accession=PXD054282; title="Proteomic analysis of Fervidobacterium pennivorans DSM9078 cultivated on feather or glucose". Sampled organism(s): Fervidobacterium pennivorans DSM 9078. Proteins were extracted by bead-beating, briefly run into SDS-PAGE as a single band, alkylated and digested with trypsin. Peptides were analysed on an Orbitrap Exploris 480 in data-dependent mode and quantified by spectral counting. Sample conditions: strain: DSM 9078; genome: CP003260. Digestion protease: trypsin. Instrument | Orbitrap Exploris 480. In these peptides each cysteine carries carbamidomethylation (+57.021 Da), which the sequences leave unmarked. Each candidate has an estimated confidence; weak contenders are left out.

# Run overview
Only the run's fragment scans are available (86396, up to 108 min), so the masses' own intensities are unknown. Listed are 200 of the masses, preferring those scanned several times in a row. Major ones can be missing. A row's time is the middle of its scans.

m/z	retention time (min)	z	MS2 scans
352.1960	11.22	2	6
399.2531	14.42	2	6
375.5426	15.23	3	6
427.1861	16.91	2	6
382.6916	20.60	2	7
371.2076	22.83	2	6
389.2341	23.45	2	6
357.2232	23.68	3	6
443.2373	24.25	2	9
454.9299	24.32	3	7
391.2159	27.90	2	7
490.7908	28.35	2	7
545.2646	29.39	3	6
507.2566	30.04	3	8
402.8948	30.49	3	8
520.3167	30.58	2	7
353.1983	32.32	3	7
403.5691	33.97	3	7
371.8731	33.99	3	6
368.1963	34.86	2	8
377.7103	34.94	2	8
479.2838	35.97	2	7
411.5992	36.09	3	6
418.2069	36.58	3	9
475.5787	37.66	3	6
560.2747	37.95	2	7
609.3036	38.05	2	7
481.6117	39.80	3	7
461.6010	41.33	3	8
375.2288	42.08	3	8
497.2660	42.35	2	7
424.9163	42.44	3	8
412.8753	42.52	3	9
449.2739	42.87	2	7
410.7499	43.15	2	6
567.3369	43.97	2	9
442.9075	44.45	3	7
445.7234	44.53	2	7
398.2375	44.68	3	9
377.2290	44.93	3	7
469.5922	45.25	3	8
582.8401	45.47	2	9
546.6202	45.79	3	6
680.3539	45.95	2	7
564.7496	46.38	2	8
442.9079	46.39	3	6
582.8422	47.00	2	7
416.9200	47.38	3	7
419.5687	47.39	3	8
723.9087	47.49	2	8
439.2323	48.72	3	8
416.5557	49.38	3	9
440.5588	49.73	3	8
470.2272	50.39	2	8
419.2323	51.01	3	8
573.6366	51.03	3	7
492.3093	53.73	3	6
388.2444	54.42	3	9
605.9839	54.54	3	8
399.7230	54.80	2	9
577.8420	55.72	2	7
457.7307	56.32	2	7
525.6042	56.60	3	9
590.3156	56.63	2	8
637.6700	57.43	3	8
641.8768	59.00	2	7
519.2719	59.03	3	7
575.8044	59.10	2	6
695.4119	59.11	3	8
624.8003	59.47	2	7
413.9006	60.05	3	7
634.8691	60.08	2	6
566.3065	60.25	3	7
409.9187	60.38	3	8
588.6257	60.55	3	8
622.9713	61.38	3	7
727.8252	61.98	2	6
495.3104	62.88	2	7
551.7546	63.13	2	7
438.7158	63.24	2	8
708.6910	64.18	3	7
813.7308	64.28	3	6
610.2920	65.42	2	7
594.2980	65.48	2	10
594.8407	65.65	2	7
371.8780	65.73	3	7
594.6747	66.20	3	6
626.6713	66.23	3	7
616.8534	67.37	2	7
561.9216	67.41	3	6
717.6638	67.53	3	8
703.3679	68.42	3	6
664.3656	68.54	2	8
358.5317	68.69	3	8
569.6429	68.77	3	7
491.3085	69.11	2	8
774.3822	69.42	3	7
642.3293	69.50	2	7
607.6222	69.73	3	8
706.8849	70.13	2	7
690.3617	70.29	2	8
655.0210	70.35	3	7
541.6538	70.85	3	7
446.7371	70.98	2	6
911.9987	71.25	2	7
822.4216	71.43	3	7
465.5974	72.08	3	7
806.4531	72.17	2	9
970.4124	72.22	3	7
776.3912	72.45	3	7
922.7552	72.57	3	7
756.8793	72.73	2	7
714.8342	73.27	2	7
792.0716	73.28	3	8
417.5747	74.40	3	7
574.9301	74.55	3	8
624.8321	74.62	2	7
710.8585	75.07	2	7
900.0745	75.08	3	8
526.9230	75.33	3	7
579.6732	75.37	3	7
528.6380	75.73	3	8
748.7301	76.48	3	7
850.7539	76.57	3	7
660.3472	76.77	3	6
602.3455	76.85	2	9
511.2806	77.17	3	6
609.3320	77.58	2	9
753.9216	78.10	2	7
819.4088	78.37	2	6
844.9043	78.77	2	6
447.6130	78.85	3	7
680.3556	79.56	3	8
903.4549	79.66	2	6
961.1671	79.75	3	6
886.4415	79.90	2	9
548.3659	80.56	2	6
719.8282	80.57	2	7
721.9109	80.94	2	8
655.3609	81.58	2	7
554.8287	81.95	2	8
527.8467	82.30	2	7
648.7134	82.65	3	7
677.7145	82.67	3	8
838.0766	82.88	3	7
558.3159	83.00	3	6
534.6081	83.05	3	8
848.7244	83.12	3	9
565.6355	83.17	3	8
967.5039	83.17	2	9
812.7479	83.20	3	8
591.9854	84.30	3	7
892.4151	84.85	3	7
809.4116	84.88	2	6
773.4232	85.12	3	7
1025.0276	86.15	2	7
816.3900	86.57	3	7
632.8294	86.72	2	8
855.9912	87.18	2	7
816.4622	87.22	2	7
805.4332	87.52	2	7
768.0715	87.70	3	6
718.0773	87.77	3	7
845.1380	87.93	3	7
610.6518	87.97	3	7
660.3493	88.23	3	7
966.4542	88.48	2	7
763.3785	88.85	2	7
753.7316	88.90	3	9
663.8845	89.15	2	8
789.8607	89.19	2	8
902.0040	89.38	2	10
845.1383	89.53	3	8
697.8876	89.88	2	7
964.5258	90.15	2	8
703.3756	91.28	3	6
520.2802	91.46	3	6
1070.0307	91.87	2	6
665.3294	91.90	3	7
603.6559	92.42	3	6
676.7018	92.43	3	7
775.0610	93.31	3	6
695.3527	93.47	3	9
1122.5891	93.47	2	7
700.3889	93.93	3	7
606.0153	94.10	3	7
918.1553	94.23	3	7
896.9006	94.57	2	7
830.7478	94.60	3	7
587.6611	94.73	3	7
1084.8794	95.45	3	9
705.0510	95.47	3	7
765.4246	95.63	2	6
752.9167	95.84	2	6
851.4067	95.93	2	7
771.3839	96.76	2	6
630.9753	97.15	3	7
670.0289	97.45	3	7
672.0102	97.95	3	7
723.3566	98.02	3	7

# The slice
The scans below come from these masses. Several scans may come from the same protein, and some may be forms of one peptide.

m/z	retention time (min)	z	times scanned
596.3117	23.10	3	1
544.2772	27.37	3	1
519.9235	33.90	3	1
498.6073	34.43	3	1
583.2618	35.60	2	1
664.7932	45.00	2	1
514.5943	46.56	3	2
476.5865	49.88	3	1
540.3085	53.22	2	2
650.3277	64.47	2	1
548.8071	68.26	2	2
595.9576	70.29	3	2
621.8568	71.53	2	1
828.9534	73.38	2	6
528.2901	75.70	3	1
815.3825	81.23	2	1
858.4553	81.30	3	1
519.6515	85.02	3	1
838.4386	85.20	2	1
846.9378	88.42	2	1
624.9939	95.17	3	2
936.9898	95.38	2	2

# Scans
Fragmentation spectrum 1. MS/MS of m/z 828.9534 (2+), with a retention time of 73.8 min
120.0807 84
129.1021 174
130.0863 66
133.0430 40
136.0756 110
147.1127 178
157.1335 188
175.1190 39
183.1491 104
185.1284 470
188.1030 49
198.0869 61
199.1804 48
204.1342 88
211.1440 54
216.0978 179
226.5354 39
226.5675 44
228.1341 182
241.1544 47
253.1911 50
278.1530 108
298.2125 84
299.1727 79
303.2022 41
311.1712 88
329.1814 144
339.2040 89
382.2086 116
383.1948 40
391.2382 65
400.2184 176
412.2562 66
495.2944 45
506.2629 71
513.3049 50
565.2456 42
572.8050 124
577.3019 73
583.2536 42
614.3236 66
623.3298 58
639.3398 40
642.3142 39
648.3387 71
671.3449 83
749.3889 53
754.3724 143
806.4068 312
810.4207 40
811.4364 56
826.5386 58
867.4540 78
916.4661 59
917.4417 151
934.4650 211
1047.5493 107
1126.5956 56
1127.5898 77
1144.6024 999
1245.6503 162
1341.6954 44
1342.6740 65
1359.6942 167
Matches:
- IAINTPIQGTAADIMK, 99%
Source protein: DNA polymerase I (polA, H9UAM5)
Peak identities: 147.11 y1, 278.15 y2, 391.24 y3, 506.26 y4, 577.30 y5, 648.34 y6, 749.39 y7, 806.41 y8, 934.47 y9, 1047.55 y10, 1144.60 y11, 572.81 y11 2+, 1245.65 y12, 623.33 y12 2+, 1359.69 y13, 185.13 b2, 298.21 b3, 412.26 b4, 513.30 b5, 129.10 y1-H2O, 130.09 y1-NH3, 917.44 y9-NH3, 1126.60 y11-H2O, 614.32 y12-H2O 2+, 1342.67 y13-NH3, 671.34 y13-H2O 2+, 495.29 b5-H2O, 157.13 a2, 183.15 internal-PI-CO, 188.10 internal-NT-CO, 198.09 internal-NT-H2O, 211.14 internal-PI, 216.10 internal-NT, 228.13 internal-IN, 299.17 internal-AIN, 311.17 internal-INT-H2O, 329.18 internal-INT, 339.20 internal-PIQ, 400.22 internal-AINT, 1127.59 y11-H2O M+1

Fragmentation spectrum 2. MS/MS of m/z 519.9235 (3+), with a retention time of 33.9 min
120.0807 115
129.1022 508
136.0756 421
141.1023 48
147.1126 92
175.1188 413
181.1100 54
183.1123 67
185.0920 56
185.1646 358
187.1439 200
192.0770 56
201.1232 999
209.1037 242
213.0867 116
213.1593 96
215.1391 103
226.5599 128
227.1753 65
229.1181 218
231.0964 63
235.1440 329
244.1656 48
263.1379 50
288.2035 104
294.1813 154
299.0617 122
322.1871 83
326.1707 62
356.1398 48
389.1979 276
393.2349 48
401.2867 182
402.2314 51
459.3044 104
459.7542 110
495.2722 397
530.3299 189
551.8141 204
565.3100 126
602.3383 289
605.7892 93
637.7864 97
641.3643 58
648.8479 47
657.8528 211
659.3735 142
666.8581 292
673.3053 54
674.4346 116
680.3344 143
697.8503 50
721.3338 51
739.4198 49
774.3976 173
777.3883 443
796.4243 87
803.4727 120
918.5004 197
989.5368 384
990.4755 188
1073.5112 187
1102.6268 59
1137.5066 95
Matches:
- VLAHM[Oxidation]SEDEELIR, 99%
Source protein: DNA polymerase I (polA, H9UAM5)
Peak identities: 175.12 y1, 288.20 y2, 401.29 y3, 530.33 y4, 659.37 y5, 774.40 y6, 990.48 y8, 1137.51 y9, 637.79 y10 2+, 673.31 y11 2+, 213.16 b2, 641.36 y5-H2O, 1073.51 y9-CH4SO, 605.79 y10-CH4SO 2+, 721.33 y12-NH3 2+, 185.16 a2, 322.19 internal-LAH, 356.14 internal-AHM[Oxidation]

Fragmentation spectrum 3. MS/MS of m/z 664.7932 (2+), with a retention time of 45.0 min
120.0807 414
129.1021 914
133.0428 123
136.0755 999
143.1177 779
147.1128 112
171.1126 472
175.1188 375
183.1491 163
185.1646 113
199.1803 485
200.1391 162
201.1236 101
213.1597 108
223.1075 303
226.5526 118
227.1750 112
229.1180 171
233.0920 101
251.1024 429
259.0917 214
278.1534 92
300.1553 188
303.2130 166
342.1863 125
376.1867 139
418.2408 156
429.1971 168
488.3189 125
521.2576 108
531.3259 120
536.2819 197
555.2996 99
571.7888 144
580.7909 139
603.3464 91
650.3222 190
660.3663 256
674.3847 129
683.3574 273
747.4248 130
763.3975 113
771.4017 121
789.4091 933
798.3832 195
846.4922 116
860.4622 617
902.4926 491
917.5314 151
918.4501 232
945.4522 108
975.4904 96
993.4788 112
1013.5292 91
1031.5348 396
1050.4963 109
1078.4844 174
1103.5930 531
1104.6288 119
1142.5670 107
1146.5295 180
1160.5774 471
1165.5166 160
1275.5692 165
Matches:
- YSCEDADISLR, 99%
Source protein: DNA polymerase I (polA, H9UAM5)
Peak identities: 175.12 y1, 488.32 y4, 603.35 y5, 674.38 y6, 789.41 y7, 918.45 y8, 1078.48 y9, 1165.52 y10, 251.10 b2, 771.40 y7-H2O, 233.09 b2-H2O, 223.11 a2, 300.16 internal-ADI, 133.04 imm(C(cam)), 136.08 imm(Y)
Another precursor seems to contribute: KLVEFVESNFDGAHKDR (3+), giving 418.24 y3, 555.30 y4, 683.36 y6, 798.38 y7, 945.45 y8, 1146.53 y10, 1275.57 y11

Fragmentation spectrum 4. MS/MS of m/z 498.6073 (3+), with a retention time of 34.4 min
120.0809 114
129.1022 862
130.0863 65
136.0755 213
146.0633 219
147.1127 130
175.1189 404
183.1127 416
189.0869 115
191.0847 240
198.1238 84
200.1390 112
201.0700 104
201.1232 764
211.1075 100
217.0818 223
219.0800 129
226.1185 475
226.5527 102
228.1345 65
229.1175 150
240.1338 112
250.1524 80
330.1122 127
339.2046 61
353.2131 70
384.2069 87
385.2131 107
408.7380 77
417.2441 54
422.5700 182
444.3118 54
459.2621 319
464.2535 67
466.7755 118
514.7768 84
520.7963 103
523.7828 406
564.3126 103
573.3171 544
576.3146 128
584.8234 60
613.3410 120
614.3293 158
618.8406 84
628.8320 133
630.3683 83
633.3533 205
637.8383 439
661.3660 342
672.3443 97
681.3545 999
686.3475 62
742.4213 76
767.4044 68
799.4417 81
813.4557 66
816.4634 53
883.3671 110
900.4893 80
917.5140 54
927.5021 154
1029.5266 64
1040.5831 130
Matches:
- EVPQINAKDPNIR, 99%
Source protein: DNA polymerase I (polA, H9UAM5)
Peak identities: 175.12 y1, 250.15 y4 2+, 614.33 y5, 742.42 y6, 813.46 y7, 927.50 y8, 464.25 y8 2+, 1040.58 y9, 520.80 y9 2+, 584.82 y10 2+, 633.35 y11 2+, 422.57 y11 3+, 229.12 b2, 681.35 b6, 385.21 y3-NH3, 576.31 y10-NH3 2+, 211.11 b2-H2O, 201.12 a2, 339.20 internal-PQI

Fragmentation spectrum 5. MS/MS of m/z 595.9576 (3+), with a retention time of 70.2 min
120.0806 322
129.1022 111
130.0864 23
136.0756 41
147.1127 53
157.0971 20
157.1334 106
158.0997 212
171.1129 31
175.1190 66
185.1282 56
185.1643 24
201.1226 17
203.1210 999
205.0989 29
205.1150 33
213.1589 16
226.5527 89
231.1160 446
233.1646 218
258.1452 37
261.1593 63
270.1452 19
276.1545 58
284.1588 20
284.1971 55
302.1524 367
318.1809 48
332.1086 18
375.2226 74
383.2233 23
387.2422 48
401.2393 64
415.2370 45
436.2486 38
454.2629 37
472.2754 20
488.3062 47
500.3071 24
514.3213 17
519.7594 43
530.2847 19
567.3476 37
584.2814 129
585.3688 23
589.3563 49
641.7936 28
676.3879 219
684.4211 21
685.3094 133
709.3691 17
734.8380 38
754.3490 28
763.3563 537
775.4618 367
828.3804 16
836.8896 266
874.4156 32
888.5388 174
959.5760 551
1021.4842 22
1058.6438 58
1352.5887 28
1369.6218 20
Matches:
- IFGVSDEFVNESMRR, 99%
Source protein: DNA polymerase I (polA, H9UAM5)
Peak identities: 175.12 y1, 519.76 y8 2+, 584.28 y9 2+, 641.79 y10 2+, 1369.62 y11, 685.31 y11 2+, 734.84 y12 2+, 763.36 y13 2+, 836.89 y14 2+, 261.16 b2, 318.18 b3, 874.42 y7-NH3, 1021.48 y8-NH3, 1352.59 y11-NH3, 754.35 y13-H2O 2+, 828.38 y14-NH3 2+, 233.16 a2, 332.11 internal-SDE, 120.08 imm(F)
Another precursor seems to contribute: MVAIVSTLVEK (2+), giving 147.11 y1, 231.12 b2, 276.15 y2, 302.15 b3, 375.22 y3, 415.24 b4, 488.31 y4, 589.36 y5, 676.39 y6, 888.54 y8, 959.58 y9, 1058.64 y10

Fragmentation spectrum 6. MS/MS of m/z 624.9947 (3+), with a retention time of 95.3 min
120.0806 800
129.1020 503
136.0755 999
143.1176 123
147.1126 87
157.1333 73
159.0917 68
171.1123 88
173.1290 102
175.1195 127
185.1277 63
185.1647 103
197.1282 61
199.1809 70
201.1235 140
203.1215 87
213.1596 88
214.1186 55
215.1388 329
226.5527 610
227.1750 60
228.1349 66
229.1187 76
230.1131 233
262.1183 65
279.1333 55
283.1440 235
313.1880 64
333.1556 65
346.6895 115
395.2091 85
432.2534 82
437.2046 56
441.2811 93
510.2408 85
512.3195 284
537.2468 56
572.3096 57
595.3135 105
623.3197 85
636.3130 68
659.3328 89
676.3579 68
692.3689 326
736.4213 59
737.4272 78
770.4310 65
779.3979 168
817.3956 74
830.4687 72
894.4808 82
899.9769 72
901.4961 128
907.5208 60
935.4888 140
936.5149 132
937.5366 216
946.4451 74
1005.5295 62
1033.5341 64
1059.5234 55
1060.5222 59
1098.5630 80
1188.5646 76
Matches:
- MVNFAIVYGVSPYGLSR, 99%
Source protein: DNA polymerase I (polA, H9UAM5)
Peak identities: 175.12 y1, 432.25 y4, 595.31 y5, 692.37 y6, 346.69 y6 2+, 779.40 y7, 935.49 y9, 1098.56 y10, 676.36 b6, 659.33 b6-NH3, 203.12 a2, 333.16 internal-NFA, 120.08 imm(F), 136.08 imm(Y)

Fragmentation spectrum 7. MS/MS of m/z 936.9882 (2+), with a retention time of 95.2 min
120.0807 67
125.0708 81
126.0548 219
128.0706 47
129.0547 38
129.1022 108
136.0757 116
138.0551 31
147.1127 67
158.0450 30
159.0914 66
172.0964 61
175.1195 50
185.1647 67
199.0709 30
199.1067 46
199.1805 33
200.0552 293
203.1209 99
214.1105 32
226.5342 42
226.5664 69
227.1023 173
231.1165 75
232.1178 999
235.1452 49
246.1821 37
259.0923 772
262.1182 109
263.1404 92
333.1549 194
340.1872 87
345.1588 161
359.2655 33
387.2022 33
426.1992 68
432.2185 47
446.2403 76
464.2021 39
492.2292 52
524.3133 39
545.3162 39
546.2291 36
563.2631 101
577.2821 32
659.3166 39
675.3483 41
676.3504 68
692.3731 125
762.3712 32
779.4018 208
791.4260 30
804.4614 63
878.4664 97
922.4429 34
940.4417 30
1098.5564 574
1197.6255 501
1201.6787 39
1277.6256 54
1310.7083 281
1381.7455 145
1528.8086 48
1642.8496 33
The same neutral mass as scan 6, in a different charge state and at about the same time. Shared peaks include that scan's b6, y1, y6, y7 and y10.
Matches:
- MVNFAIVYGVSPYGLSR, 99%
Source protein: DNA polymerase I (polA, H9UAM5)
Peak identities: 175.12 y1, 692.37 y6, 779.40 y7, 878.47 y8, 1098.56 y10, 1197.63 y11, 1310.71 y12, 1381.75 y13, 1528.81 y14, 1642.85 y15, 231.12 b2, 345.16 b3, 492.23 b4, 563.26 b5, 676.35 b6, 675.35 y6-NH3, 762.37 y7-NH3, 546.23 b5-NH3, 659.32 b6-NH3, 203.12 a2, 333.15 internal-NFA, 446.24 internal-NFAI, 120.08 imm(F), 136.08 imm(Y)

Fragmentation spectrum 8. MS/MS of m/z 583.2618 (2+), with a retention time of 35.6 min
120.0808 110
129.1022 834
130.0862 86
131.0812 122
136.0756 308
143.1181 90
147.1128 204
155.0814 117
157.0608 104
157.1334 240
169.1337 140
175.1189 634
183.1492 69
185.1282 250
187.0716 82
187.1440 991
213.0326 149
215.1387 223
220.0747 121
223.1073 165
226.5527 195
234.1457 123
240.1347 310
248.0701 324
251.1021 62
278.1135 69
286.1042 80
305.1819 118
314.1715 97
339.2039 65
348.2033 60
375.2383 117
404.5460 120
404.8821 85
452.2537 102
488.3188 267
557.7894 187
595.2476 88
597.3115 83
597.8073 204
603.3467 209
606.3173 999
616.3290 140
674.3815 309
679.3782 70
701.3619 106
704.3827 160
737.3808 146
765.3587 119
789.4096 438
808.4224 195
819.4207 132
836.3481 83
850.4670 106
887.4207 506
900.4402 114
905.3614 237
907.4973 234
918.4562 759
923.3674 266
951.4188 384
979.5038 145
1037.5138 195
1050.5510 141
Against scan 3, the neutral mass is about 163.06 Da lighter. Shared peaks include scan 3's y1, y4, y5, y6, y7 and y8.
Matches:
- SCEDADISLR, 99%
Source protein: DNA polymerase I (polA, H9UAM5)
Peak identities: 175.12 y1, 375.24 y3, 488.32 y4, 603.35 y5, 674.38 y6, 789.41 y7, 918.46 y8, 248.07 b2, 900.44 y8-H2O, 220.07 a2

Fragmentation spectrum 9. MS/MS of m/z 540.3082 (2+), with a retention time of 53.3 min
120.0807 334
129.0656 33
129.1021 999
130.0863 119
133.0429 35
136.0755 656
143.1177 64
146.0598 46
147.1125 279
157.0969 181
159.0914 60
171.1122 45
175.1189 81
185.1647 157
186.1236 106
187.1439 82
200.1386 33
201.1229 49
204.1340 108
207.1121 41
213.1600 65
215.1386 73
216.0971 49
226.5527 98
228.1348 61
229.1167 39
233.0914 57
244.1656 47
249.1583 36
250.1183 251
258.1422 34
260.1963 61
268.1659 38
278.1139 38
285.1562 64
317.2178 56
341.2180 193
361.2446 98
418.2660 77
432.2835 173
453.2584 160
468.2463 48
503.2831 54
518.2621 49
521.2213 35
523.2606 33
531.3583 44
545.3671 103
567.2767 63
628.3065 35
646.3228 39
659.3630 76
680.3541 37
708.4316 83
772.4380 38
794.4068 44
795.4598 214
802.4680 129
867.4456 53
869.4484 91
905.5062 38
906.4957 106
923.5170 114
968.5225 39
Matches:
- GVQSYIATIK, 99%
Source protein: DNA polymerase I (polA, H9UAM5)
Peak identities: 147.11 y1, 260.20 y2, 361.24 y3, 432.28 y4, 545.37 y5, 708.43 y6, 795.46 y7, 923.52 y8, 157.10 b2, 285.16 b3, 130.09 y1-NH3, 905.51 y8-H2O, 906.50 y8-NH3, 453.26 y8-H2O 2+, 503.28 y9-NH3 2+, 129.10 a2, 187.14 internal-TI-CO, 200.14 internal-VQ-CO, 215.14 internal-TI, 216.10 internal-QS, 228.13 internal-VQ, 136.08 imm(Y)

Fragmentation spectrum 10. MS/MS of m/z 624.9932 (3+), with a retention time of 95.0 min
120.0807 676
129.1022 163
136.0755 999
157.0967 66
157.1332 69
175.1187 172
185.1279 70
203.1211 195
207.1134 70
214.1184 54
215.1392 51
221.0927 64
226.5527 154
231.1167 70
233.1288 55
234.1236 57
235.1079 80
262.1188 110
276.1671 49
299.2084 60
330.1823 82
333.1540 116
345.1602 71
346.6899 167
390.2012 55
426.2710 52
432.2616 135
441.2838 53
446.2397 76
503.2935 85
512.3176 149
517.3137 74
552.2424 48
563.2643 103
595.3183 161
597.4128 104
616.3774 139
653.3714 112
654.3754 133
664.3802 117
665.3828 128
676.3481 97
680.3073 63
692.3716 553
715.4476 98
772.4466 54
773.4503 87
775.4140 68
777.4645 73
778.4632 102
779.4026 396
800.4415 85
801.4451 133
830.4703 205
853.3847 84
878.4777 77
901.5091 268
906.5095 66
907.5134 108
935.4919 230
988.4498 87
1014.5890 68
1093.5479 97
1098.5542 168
The same neutral mass as scan 7, at another charge and at about the same time. The peaks in common include scan 7's b3, b5, b6, y1, y6, y7, y8 and y10.
Matches:
- MVNFAIVYGVSPYGLSR, 99%
Source protein: DNA polymerase I (polA, H9UAM5)
Peak identities: 175.12 y1, 595.32 y5, 692.37 y6, 346.69 y6 2+, 779.40 y7, 390.20 y7 2+, 878.48 y8, 935.49 y9, 1098.55 y10, 231.12 b2, 345.16 b3, 563.26 b5, 676.35 b6, 775.41 b7, 203.12 a2, 129.10 internal-GV-CO, 157.10 internal-GV, 157.13 internal-AI-CO, 185.13 internal-AI, 214.12 internal-VN, 221.09 internal-YG, 234.12 internal-NF-CO, 262.12 internal-NF, 333.15 internal-NFA, 446.24 internal-NFAI, 120.08 imm(F), 136.08 imm(Y)
Another precursor seems to contribute: RPTLANFYELFQITR (3+), giving 276.17 y2, 653.37 b6, 664.38 y5, 777.46 y6, 800.44 b7, 906.51 y7

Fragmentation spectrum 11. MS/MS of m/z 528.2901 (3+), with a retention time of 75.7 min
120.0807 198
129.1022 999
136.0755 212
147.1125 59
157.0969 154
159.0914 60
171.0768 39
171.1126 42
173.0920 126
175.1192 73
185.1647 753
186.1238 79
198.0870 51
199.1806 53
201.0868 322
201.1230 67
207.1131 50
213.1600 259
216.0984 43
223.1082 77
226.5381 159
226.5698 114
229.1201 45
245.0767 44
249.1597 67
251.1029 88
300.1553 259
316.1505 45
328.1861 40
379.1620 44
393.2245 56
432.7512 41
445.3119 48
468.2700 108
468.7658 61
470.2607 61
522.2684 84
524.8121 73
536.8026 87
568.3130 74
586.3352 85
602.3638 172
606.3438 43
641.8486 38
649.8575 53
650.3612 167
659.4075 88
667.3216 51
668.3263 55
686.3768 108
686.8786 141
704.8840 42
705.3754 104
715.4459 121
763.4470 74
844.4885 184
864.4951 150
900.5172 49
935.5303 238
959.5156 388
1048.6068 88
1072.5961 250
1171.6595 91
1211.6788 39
Relative to scan 9, the neutral mass is about 503.25 Da heavier. Shared peaks include scan 9's b2. Moved by the same mass: that scan's y1 to 650.36 (y5 here), y2 to 763.45 (y6 here), y3 to 864.50 (y7 here), y4 to 935.53 (y8 here), y5 to 1048.61 (y9 here).
Matches:
- GVQSYIATIKEFAR, 99%
Source protein: DNA polymerase I (polA, H9UAM5)
Peak identities: 175.12 y1, 393.22 y3, 522.27 y4, 650.36 y5, 763.45 y6, 864.50 y7, 432.75 y7 2+, 935.53 y8, 468.27 y8 2+, 1048.61 y9, 524.81 y9 2+, 1211.68 y10, 606.34 y10 2+, 649.86 y11 2+, 157.10 b2, 704.88 b13 2+, 705.38 y12-NH3 2+, 129.10 a2, 379.16 internal-QSY, 120.08 imm(F), 136.08 imm(Y)
Another precursor seems to contribute: LVAEVIDELGIREK (3+), giving 147.11 y1, 213.16 b2, 602.36 y5, 715.45 y6, 844.49 y7, 959.52 y8, 1072.60 y9

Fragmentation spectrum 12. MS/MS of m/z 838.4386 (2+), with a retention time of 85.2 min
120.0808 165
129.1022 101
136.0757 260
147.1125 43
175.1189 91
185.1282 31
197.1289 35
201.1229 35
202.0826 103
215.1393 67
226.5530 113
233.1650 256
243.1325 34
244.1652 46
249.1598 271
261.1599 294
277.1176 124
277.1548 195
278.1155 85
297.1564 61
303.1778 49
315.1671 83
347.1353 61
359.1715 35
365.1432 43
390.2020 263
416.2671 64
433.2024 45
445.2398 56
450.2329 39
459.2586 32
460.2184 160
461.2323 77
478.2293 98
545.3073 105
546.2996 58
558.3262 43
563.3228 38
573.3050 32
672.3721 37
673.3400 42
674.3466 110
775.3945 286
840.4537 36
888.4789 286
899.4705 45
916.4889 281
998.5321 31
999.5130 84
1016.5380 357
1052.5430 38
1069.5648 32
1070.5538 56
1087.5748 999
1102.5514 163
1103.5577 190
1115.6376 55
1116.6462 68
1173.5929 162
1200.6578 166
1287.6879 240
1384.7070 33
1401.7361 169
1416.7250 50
Matches:
- IFEIAGEPFNLNSPK, 99%
Source protein: DNA polymerase I (polA, H9UAM5)
Peak identities: 147.11 y1, 244.17 y2, 445.24 y4, 558.33 y5, 672.37 y6, 916.49 y8, 1102.55 y10, 1173.59 y11, 261.16 b2, 390.20 b3, 129.10 y1-H2O, 899.47 y8-NH3, 450.23 y8-NH3 2+, 233.17 a2, 297.16 internal-LNS-H2O, 315.17 internal-LNS, 359.17 internal-PFN, 120.08 imm(F), 1103.56 y10 M+1

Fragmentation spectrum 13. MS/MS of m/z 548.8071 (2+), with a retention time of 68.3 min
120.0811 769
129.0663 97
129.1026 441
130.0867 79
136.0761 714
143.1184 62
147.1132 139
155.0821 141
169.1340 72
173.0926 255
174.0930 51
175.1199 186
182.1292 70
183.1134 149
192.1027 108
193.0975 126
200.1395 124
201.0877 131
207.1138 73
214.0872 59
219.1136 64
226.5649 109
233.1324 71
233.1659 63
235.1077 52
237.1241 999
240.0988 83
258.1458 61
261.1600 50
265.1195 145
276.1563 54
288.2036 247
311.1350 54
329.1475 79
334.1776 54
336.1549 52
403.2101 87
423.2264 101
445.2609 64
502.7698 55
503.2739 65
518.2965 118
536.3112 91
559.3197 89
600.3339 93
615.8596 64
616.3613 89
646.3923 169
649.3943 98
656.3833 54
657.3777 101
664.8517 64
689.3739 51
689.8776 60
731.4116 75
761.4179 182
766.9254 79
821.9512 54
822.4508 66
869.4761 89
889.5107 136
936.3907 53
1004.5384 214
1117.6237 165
Matches:
- QVGYILFEK, 99%
Source protein: DNA polymerase I (polA, H9UAM5)
Peak identities: 147.11 y1, 276.16 y2, 423.23 y3, 536.31 y4, 649.39 y5, 869.48 y7, 129.10 y1-H2O, 130.09 y1-NH3, 258.15 y2-H2O, 518.30 y4-H2O, 656.38 b6-H2O, 200.14 a2, 334.18 internal-GYI, 120.08 imm(F), 136.08 imm(Y)

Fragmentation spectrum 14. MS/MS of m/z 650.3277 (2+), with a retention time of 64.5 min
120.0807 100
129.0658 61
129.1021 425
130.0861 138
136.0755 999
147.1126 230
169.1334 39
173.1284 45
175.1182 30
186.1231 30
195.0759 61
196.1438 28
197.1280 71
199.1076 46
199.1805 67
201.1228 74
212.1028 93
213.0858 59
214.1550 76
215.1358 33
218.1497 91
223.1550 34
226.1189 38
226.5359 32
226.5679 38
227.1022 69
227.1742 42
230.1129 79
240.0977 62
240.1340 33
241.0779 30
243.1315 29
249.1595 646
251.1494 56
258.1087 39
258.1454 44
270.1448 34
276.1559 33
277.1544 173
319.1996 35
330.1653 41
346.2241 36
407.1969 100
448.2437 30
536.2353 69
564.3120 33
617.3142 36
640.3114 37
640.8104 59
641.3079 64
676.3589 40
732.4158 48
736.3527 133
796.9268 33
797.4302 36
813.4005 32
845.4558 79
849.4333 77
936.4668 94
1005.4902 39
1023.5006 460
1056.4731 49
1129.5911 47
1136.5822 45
Matches:
- YLSSLSLEMEK, 99%
Source protein: DNA polymerase I (polA, H9UAM5)
Peak identities: 147.11 y1, 276.16 y2, 407.20 y3, 536.24 y4, 736.35 y6, 849.43 y7, 936.47 y8, 1023.50 y9, 1136.58 y10, 277.15 b2, 129.10 y1-H2O, 130.09 y1-NH3, 258.15 y2-H2O, 1005.49 y9-H2O, 249.16 a2, 173.13 internal-LS-CO, 201.12 internal-LS, 243.13 internal-LE, 330.17 internal-SLE, 136.08 imm(Y)

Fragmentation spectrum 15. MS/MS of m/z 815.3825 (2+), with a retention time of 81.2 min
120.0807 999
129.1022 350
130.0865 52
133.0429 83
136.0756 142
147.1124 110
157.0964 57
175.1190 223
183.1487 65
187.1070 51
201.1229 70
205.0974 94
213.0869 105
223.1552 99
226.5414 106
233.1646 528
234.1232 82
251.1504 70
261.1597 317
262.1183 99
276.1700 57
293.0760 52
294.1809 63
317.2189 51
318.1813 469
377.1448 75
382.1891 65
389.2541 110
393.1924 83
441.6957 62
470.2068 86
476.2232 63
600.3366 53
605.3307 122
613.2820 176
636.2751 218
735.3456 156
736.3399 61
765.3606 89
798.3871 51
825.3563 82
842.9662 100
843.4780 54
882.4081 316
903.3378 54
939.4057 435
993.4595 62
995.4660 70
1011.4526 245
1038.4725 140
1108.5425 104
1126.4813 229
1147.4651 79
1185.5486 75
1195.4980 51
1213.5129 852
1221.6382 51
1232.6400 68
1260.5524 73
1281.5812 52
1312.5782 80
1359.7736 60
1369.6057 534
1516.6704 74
Compared with scan 5, this peptide measures about 156.10 Da lighter. Recurring here: scan 5's b2, b3 and y1. Moved by the same mass: scan 5's y11 to 1213.51 (y10 here).
Matches:
- IFGVSDEFVNESMR, 99%
Source protein: DNA polymerase I (polA, H9UAM5)
Peak identities: 175.12 y1, 393.19 y3, 636.28 y5, 735.35 y6, 882.41 y7, 1011.45 y8, 1126.48 y9, 1213.51 y10, 1312.58 y11, 1369.61 y12, 1516.67 y13, 261.16 b2, 318.18 b3, 1195.50 y10-H2O, 233.16 a2, 129.10 internal-GV-CO, 157.10 internal-GV, 187.11 internal-VS, 205.10 internal-FG, 120.08 imm(F)

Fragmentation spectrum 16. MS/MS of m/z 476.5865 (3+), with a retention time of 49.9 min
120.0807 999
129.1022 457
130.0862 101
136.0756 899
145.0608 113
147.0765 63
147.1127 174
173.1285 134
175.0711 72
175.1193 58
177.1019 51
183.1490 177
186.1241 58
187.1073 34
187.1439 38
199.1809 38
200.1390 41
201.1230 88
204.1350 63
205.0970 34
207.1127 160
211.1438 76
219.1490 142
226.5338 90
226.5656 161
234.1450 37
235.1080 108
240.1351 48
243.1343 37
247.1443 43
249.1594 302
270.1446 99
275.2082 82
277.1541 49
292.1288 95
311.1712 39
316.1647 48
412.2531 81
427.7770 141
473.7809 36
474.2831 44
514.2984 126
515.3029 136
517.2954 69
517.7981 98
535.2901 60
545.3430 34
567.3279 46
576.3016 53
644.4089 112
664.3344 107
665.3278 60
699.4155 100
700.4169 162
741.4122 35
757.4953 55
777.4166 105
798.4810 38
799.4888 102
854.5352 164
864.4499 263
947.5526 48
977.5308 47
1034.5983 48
Against scan 14, this peptide measures about 128.10 Da heavier. Recurring here: that scan's b2 and y1. Shifted by that mass: scan 14's y3 to 535.29 (y4 here), y4 to 664.33 (y5 here), y6 to 864.45 (y7 here), y7 to 977.53 (y8 here).
Matches:
- YLSSLSLEMEKK, 99%
Source protein: DNA polymerase I (polA, H9UAM5)
Peak identities: 147.11 y1, 275.21 y2, 535.29 y4, 664.33 y5, 777.42 y6, 864.45 y7, 977.53 y8, 576.30 y10 2+, 277.15 b2, 129.10 y1-H2O, 130.09 y1-NH3, 249.16 a2, 136.08 imm(Y)

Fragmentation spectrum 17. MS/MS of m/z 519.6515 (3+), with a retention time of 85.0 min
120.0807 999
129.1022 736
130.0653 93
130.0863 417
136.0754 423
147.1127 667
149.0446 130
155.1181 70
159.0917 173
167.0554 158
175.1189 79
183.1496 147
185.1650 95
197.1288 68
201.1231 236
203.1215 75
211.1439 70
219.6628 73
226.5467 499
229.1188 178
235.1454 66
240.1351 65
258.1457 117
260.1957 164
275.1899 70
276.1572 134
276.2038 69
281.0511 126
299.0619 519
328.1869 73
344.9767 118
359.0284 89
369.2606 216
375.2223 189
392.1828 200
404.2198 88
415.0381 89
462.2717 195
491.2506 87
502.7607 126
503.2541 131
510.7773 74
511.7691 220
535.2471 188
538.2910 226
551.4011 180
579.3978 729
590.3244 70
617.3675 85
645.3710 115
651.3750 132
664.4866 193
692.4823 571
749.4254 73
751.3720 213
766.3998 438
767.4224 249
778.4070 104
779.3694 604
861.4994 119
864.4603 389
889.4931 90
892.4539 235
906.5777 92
Matches:
- LRVPLLVDIYVEK, 99%
Source protein: DNA polymerase I (polA, H9UAM5)
Peak identities: 147.11 y1, 276.16 y2, 375.22 y3, 538.29 y4, 651.38 y5, 766.40 y6, 369.26 b3, 579.40 b5, 692.48 b6, 906.58 b8, 129.10 y1-H2O, 130.09 y1-NH3, 258.15 y2-H2O, 551.40 a5, 664.49 a6, 328.19 internal-LVD, 392.18 internal-DIY, 491.25 internal-VDIY, 136.08 imm(Y)

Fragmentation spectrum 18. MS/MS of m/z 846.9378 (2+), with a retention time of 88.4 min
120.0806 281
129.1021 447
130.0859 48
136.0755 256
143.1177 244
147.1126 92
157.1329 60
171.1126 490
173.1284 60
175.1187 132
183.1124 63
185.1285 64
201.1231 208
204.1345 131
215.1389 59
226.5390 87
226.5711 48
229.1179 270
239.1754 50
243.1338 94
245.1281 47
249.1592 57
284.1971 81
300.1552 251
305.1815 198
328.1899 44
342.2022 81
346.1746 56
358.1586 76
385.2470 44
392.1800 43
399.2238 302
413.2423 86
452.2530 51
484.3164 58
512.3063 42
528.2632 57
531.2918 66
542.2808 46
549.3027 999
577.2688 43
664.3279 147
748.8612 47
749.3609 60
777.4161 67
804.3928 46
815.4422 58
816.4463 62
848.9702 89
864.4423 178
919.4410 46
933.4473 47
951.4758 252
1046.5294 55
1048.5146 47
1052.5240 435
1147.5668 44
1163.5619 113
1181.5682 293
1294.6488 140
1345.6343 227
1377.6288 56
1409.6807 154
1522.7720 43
Matches:
- VALDLETSSLDPFTGK, 99%
Source protein: DNA polymerase I (polA, H9UAM5)
Peak identities: 147.11 y1, 204.13 y2, 305.18 y3, 452.25 y4, 549.30 y5, 664.33 y6, 777.42 y7, 864.44 y8, 951.48 y9, 1052.52 y10, 1181.57 y11, 1294.65 y12, 1409.68 y13, 1522.77 y14, 171.11 b2, 284.20 b3, 399.22 b4, 512.31 b5, 129.10 y1-H2O, 130.09 y1-NH3, 531.29 y5-H2O, 1163.56 y11-H2O, 143.12 a2, 157.13 internal-AL-CO, 173.13 internal-SL-CO, 183.11 internal-SL-H2O, 185.13 internal-AL, 201.12 internal-SL, 215.14 internal-LE-CO, 229.12 internal-LD, 243.13 internal-LE, 245.13 internal-PF, 300.16 internal-ALD, 342.20 internal-LDL, 346.17 internal-PFT, 358.16 internal-DLE, 413.24 internal-ALDL, 120.08 imm(F)

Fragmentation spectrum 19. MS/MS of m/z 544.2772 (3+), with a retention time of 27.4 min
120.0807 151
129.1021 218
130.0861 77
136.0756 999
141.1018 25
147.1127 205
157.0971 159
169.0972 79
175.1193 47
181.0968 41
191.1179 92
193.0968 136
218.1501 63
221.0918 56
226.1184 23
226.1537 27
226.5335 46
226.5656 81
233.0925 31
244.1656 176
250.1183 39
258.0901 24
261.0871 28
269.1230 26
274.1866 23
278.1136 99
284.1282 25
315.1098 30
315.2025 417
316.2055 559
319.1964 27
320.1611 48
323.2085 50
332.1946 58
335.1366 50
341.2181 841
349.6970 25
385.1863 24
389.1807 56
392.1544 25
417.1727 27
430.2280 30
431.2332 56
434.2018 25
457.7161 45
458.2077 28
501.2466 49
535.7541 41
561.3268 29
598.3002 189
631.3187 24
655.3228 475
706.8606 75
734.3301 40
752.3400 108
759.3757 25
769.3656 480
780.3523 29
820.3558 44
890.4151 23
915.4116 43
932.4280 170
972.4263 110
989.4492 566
Matches:
- AFSENRDIHLETAK, 90%
Source protein: DNA polymerase I (polA, H9UAM5)
Peak identities: 147.11 y1, 218.15 y2, 319.20 y3, 561.33 y5, 349.70 y6 2+, 706.86 y12 2+, 820.36 b7, 535.75 b9 2+, 129.10 y1-H2O, 130.09 y1-NH3, 430.23 y4-H2O, 417.17 b4-H2O, 191.12 a2, 120.08 imm(F)
Another precursor seems to contribute: VGYNGPCPPK (2+), giving 157.10 b2, 244.17 y2, 320.16 b3, 341.22 y3, 434.20 b4, 501.25 y4, 598.30 y5, 655.32 y6, 769.37 y7, 932.43 y8, 989.45 y9

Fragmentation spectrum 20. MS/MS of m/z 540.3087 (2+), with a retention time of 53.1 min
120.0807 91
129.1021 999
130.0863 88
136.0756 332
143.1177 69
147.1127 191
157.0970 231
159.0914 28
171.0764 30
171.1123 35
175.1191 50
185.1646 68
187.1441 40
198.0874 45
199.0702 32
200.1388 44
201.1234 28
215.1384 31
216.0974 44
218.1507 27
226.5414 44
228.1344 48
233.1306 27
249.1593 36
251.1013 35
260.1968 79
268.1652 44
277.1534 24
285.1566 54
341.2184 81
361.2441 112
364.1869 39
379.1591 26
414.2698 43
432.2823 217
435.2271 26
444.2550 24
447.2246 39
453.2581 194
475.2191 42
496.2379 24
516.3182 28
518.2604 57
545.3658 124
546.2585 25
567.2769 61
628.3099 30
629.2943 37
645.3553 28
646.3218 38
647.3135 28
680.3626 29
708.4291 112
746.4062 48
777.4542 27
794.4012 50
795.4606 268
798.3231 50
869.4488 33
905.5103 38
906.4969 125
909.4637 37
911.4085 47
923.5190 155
Same precursor as scan 9 and at about the same time. Shared peaks include that scan's y1, y2, y3, y4, y5, y6, y7 and y8.
Matches:
- GVQSYIATIK, 99%
Source protein: DNA polymerase I (polA, H9UAM5)
Peak identities: 147.11 y1, 260.20 y2, 361.24 y3, 432.28 y4, 545.37 y5, 708.43 y6, 795.46 y7, 923.52 y8, 157.10 b2, 285.16 b3, 130.09 y1-NH3, 414.27 y4-H2O, 777.45 y7-H2O, 905.51 y8-H2O, 906.50 y8-NH3, 453.26 y8-H2O 2+, 129.10 a2, 187.14 internal-TI-CO, 198.09 internal-QS-H2O, 200.14 internal-VQ-CO, 215.14 internal-TI, 216.10 internal-QS, 228.13 internal-VQ, 249.16 internal-YI-CO, 251.10 internal-SY, 277.15 internal-YI, 364.19 internal-SYI, 379.16 internal-QSY, 136.08 imm(Y)
Another precursor seems to contribute: GIYTEIVER (2+), giving 171.11 b2, 175.12 y1, 435.23 b4, 645.36 y5, 746.41 y6, 909.46 y7

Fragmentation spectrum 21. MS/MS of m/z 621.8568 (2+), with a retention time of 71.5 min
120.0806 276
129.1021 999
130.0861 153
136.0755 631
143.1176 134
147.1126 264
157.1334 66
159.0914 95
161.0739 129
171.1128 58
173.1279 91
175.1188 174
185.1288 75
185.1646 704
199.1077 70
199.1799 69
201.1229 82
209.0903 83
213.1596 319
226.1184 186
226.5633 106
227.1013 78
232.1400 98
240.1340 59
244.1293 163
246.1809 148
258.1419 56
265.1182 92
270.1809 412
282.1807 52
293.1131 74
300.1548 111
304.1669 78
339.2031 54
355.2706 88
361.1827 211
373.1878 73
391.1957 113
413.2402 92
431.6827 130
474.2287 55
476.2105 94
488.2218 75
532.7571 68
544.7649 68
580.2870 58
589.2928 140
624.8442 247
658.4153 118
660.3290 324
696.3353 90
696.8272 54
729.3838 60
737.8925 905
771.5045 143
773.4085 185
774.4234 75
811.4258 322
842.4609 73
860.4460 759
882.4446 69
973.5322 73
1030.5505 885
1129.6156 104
Matches:
- IVGISIAIDEGR, 99%
Source protein: DNA polymerase I (polA, H9UAM5)
Peak identities: 175.12 y1, 232.14 y2, 361.18 y3, 476.21 y4, 589.29 y5, 660.33 y6, 773.41 y7, 860.45 y8, 973.53 y9, 1030.55 y10, 1129.62 y11, 213.16 b2, 270.18 b3, 185.16 a2, 300.15 internal-AID, 413.24 internal-IAID

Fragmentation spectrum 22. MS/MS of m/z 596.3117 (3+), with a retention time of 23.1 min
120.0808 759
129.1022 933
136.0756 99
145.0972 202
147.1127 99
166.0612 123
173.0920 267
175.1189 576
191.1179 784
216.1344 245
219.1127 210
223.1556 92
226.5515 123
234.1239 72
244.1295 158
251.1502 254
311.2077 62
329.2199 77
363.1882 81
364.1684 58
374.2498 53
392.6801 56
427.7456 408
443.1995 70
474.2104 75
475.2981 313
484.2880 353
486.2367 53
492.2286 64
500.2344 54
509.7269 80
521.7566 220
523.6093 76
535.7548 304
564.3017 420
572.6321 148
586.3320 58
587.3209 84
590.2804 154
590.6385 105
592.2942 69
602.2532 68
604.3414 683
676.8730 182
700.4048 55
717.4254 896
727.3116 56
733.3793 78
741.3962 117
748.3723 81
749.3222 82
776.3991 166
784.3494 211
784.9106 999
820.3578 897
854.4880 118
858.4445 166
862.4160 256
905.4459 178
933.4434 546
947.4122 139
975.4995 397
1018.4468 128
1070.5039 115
Against scan 19, this peptide measures about 156.10 Da heavier. The peaks in common include that scan's b7 and b9 2+. Shifted by that mass, divided by the ion's charge: scan 19's y2 to 374.25 (y3 here), y3 to 475.30 (y4 here), y5 to 717.43 (y6 here), y6 2+ to 427.75 (y7 2+ here), y12 2+ to 784.91 (y13 2+ here).
Matches:
- AFSENRDIHLETAKR, 99%
Source protein: DNA polymerase I (polA, H9UAM5)
Peak identities: 175.12 y1, 374.25 y3, 475.30 y4, 604.34 y5, 717.43 y6, 854.49 y7, 427.75 y7 2+, 484.29 y8 2+, 676.87 y11 2+, 741.40 y12 2+, 784.91 y13 2+, 523.61 y13 3+, 858.44 y14 2+, 572.63 y14 3+, 219.11 b2, 820.36 b7, 933.44 b8, 1070.50 b9, 535.75 b9 2+, 592.29 b10 2+, 586.33 y5-H2O, 587.32 y5-NH3, 700.40 y6-NH3, 776.40 y13-NH3 2+, 191.12 a2, 905.45 a8, 590.64 precursor-NH3 3+, 145.10 internal-TA-CO, 173.09 internal-TA, 223.16 internal-IH-CO, 251.15 internal-IH, 120.08 imm(F)

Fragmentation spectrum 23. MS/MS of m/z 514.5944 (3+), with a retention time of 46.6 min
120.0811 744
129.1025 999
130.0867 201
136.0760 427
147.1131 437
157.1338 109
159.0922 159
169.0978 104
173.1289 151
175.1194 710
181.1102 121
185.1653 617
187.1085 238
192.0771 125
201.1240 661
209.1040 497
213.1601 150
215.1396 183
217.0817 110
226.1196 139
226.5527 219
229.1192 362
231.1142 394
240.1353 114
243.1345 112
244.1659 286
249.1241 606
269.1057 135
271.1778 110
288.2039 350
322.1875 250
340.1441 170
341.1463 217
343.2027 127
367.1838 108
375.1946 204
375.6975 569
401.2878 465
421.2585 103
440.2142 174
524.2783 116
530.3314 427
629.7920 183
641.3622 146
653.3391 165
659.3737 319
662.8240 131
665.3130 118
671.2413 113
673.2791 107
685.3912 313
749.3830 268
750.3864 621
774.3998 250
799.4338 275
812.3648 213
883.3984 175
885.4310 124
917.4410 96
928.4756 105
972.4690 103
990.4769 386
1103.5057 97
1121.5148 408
Relative to scan 2, this peptide measures about 15.99 Da lighter. Recurring here: that scan's b2, y1, y2, y3, y4, y5, y6 and y8. Moved by the same mass, divided by the ion's charge: scan 2's y9 to 1121.51, y10 2+ to 629.79, y11 2+ to 665.31.
Matches:
- VLAHMSEDEELIR, 99%
Source protein: DNA polymerase I (polA, H9UAM5)
Peak identities: 175.12 y1, 288.20 y2, 401.29 y3, 530.33 y4, 659.37 y5, 774.40 y6, 990.48 y8, 1121.51 y9, 629.79 y10 2+, 665.31 y11 2+, 213.16 b2, 421.26 b4, 883.40 b8, 271.18 y2-NH3, 641.36 y5-H2O, 885.43 y7-H2O, 972.47 y8-H2O, 1103.51 y9-H2O, 185.17 a2, 322.19 internal-LAH, 340.14 internal-AHM

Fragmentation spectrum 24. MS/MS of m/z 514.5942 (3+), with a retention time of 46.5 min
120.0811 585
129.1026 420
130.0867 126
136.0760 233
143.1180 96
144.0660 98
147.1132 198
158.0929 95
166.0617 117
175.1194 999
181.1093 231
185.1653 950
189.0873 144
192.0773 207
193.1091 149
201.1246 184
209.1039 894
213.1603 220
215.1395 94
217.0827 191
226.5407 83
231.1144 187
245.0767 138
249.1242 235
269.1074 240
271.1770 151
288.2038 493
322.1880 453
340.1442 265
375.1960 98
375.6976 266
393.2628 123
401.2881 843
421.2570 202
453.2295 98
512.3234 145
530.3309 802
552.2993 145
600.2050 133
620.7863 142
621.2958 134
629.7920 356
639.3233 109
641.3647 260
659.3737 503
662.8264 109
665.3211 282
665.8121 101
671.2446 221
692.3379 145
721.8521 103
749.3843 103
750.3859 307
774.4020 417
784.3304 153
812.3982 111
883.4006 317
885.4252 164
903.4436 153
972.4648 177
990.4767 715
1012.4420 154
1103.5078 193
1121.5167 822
Same precursor as scan 23 and at about the same time. Shared peaks include that scan's y2, y3, y4, y5, y6, y8, y9 and y10 2+.
Matches:
- VLAHMSEDEELIR, 99%
Source protein: DNA polymerase I (polA, H9UAM5)
Peak identities: 175.12 y1, 288.20 y2, 401.29 y3, 530.33 y4, 659.37 y5, 774.40 y6, 903.44 y7, 990.48 y8, 1121.52 y9, 629.79 y10 2+, 721.85 y12 2+, 213.16 b2, 421.26 b4, 552.30 b5, 883.40 b8, 1012.44 b9, 158.09 y1-NH3, 271.18 y2-NH3, 512.32 y4-H2O, 641.36 y5-H2O, 885.43 y7-H2O, 972.46 y8-H2O, 1103.51 y9-H2O, 620.79 y10-H2O 2+, 185.17 a2, 393.26 a4, 181.11 internal-AH-CO, 189.09 internal-SE-CO, 209.10 internal-AH, 217.08 internal-SE, 245.08 internal-ED, 269.11 internal-HM, 322.19 internal-LAH, 340.14 internal-AHM, 453.23 internal-LAHM

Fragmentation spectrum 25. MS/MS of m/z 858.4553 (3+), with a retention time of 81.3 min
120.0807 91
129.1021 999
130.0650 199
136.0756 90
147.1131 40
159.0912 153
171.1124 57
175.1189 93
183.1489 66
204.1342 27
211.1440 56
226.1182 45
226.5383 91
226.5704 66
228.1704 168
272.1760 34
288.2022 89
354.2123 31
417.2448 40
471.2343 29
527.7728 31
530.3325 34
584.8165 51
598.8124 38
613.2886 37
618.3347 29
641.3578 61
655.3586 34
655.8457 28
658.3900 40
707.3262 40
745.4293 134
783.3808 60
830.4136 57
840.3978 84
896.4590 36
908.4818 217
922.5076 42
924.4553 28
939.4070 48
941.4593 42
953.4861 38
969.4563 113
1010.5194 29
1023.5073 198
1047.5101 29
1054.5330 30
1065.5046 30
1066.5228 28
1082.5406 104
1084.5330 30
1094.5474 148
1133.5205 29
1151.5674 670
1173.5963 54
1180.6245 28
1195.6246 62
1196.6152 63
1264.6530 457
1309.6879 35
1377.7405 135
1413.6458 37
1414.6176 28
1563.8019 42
Matches:
- VKPQKENWWILGADYSQIELR, 99%
Source protein: DNA polymerase I (polA, H9UAM5)
Peak identities: 175.12 y1, 288.20 y2, 417.24 y3, 530.33 y4, 658.39 y5, 745.43 y6, 908.48 y7, 1023.51 y8, 1094.55 y9, 1151.57 y10, 1264.65 y11, 1377.74 y12, 1563.80 y13, 1173.60 y19 2+, 228.17 b2, 1196.62 b9, 598.81 b9 2+, 1309.69 b10, 655.36 b10 2+, 641.36 y5-NH3, 211.14 b2-NH3, 171.11 internal-LG, 226.12 internal-PQ, 354.21 internal-KPQ, 783.38 internal-PQKENW, 136.08 imm(Y), 159.09 imm(W)

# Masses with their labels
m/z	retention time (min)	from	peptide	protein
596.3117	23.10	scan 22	AFSENRDIHLETAKR	polA
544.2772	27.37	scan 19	AFSENRDIHLETAK	polA
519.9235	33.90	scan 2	VLAHM[Oxidation]SEDEELIR	polA
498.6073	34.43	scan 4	EVPQINAKDPNIR	polA
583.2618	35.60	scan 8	SCEDADISLR	polA
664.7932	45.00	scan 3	YSCEDADISLR	polA
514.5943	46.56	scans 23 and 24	VLAHMSEDEELIR	polA
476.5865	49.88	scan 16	YLSSLSLEMEKK	polA
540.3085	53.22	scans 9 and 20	GVQSYIATIK	polA
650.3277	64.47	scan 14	YLSSLSLEMEK	polA
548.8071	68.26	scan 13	QVGYILFEK	polA
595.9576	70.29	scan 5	IFGVSDEFVNESMRR	polA
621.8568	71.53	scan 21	IVGISIAIDEGR	polA
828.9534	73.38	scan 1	IAINTPIQGTAADIMK	polA
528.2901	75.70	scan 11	GVQSYIATIKEFAR	polA
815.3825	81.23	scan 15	IFGVSDEFVNESMR	polA
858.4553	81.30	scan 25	VKPQKENWWILGADYSQIELR	polA
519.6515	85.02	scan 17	LRVPLLVDIYVEK	polA
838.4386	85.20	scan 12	IFEIAGEPFNLNSPK	polA
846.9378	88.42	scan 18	VALDLETSSLDPFTGK	polA
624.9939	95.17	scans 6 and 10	MVNFAIVYGVSPYGLSR	polA
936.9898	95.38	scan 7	MVNFAIVYGVSPYGLSR	polA

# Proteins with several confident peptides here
- Scans 1, 2, 3, 4, 5, 6, 7, 8, 9, 10, 11, 12, 13, 14, 15, 16, 17, 18, 19, 20, 21, 22, 23, 24 and 25: 20 peptides of DNA polymerase I (polA, H9UAM5). These scans cover residues 327-354, 469-479, 522-533, 541-564, 664-727, 731-747, 769-782, 796-808, 814-829 and 882-894 of its 897 residues.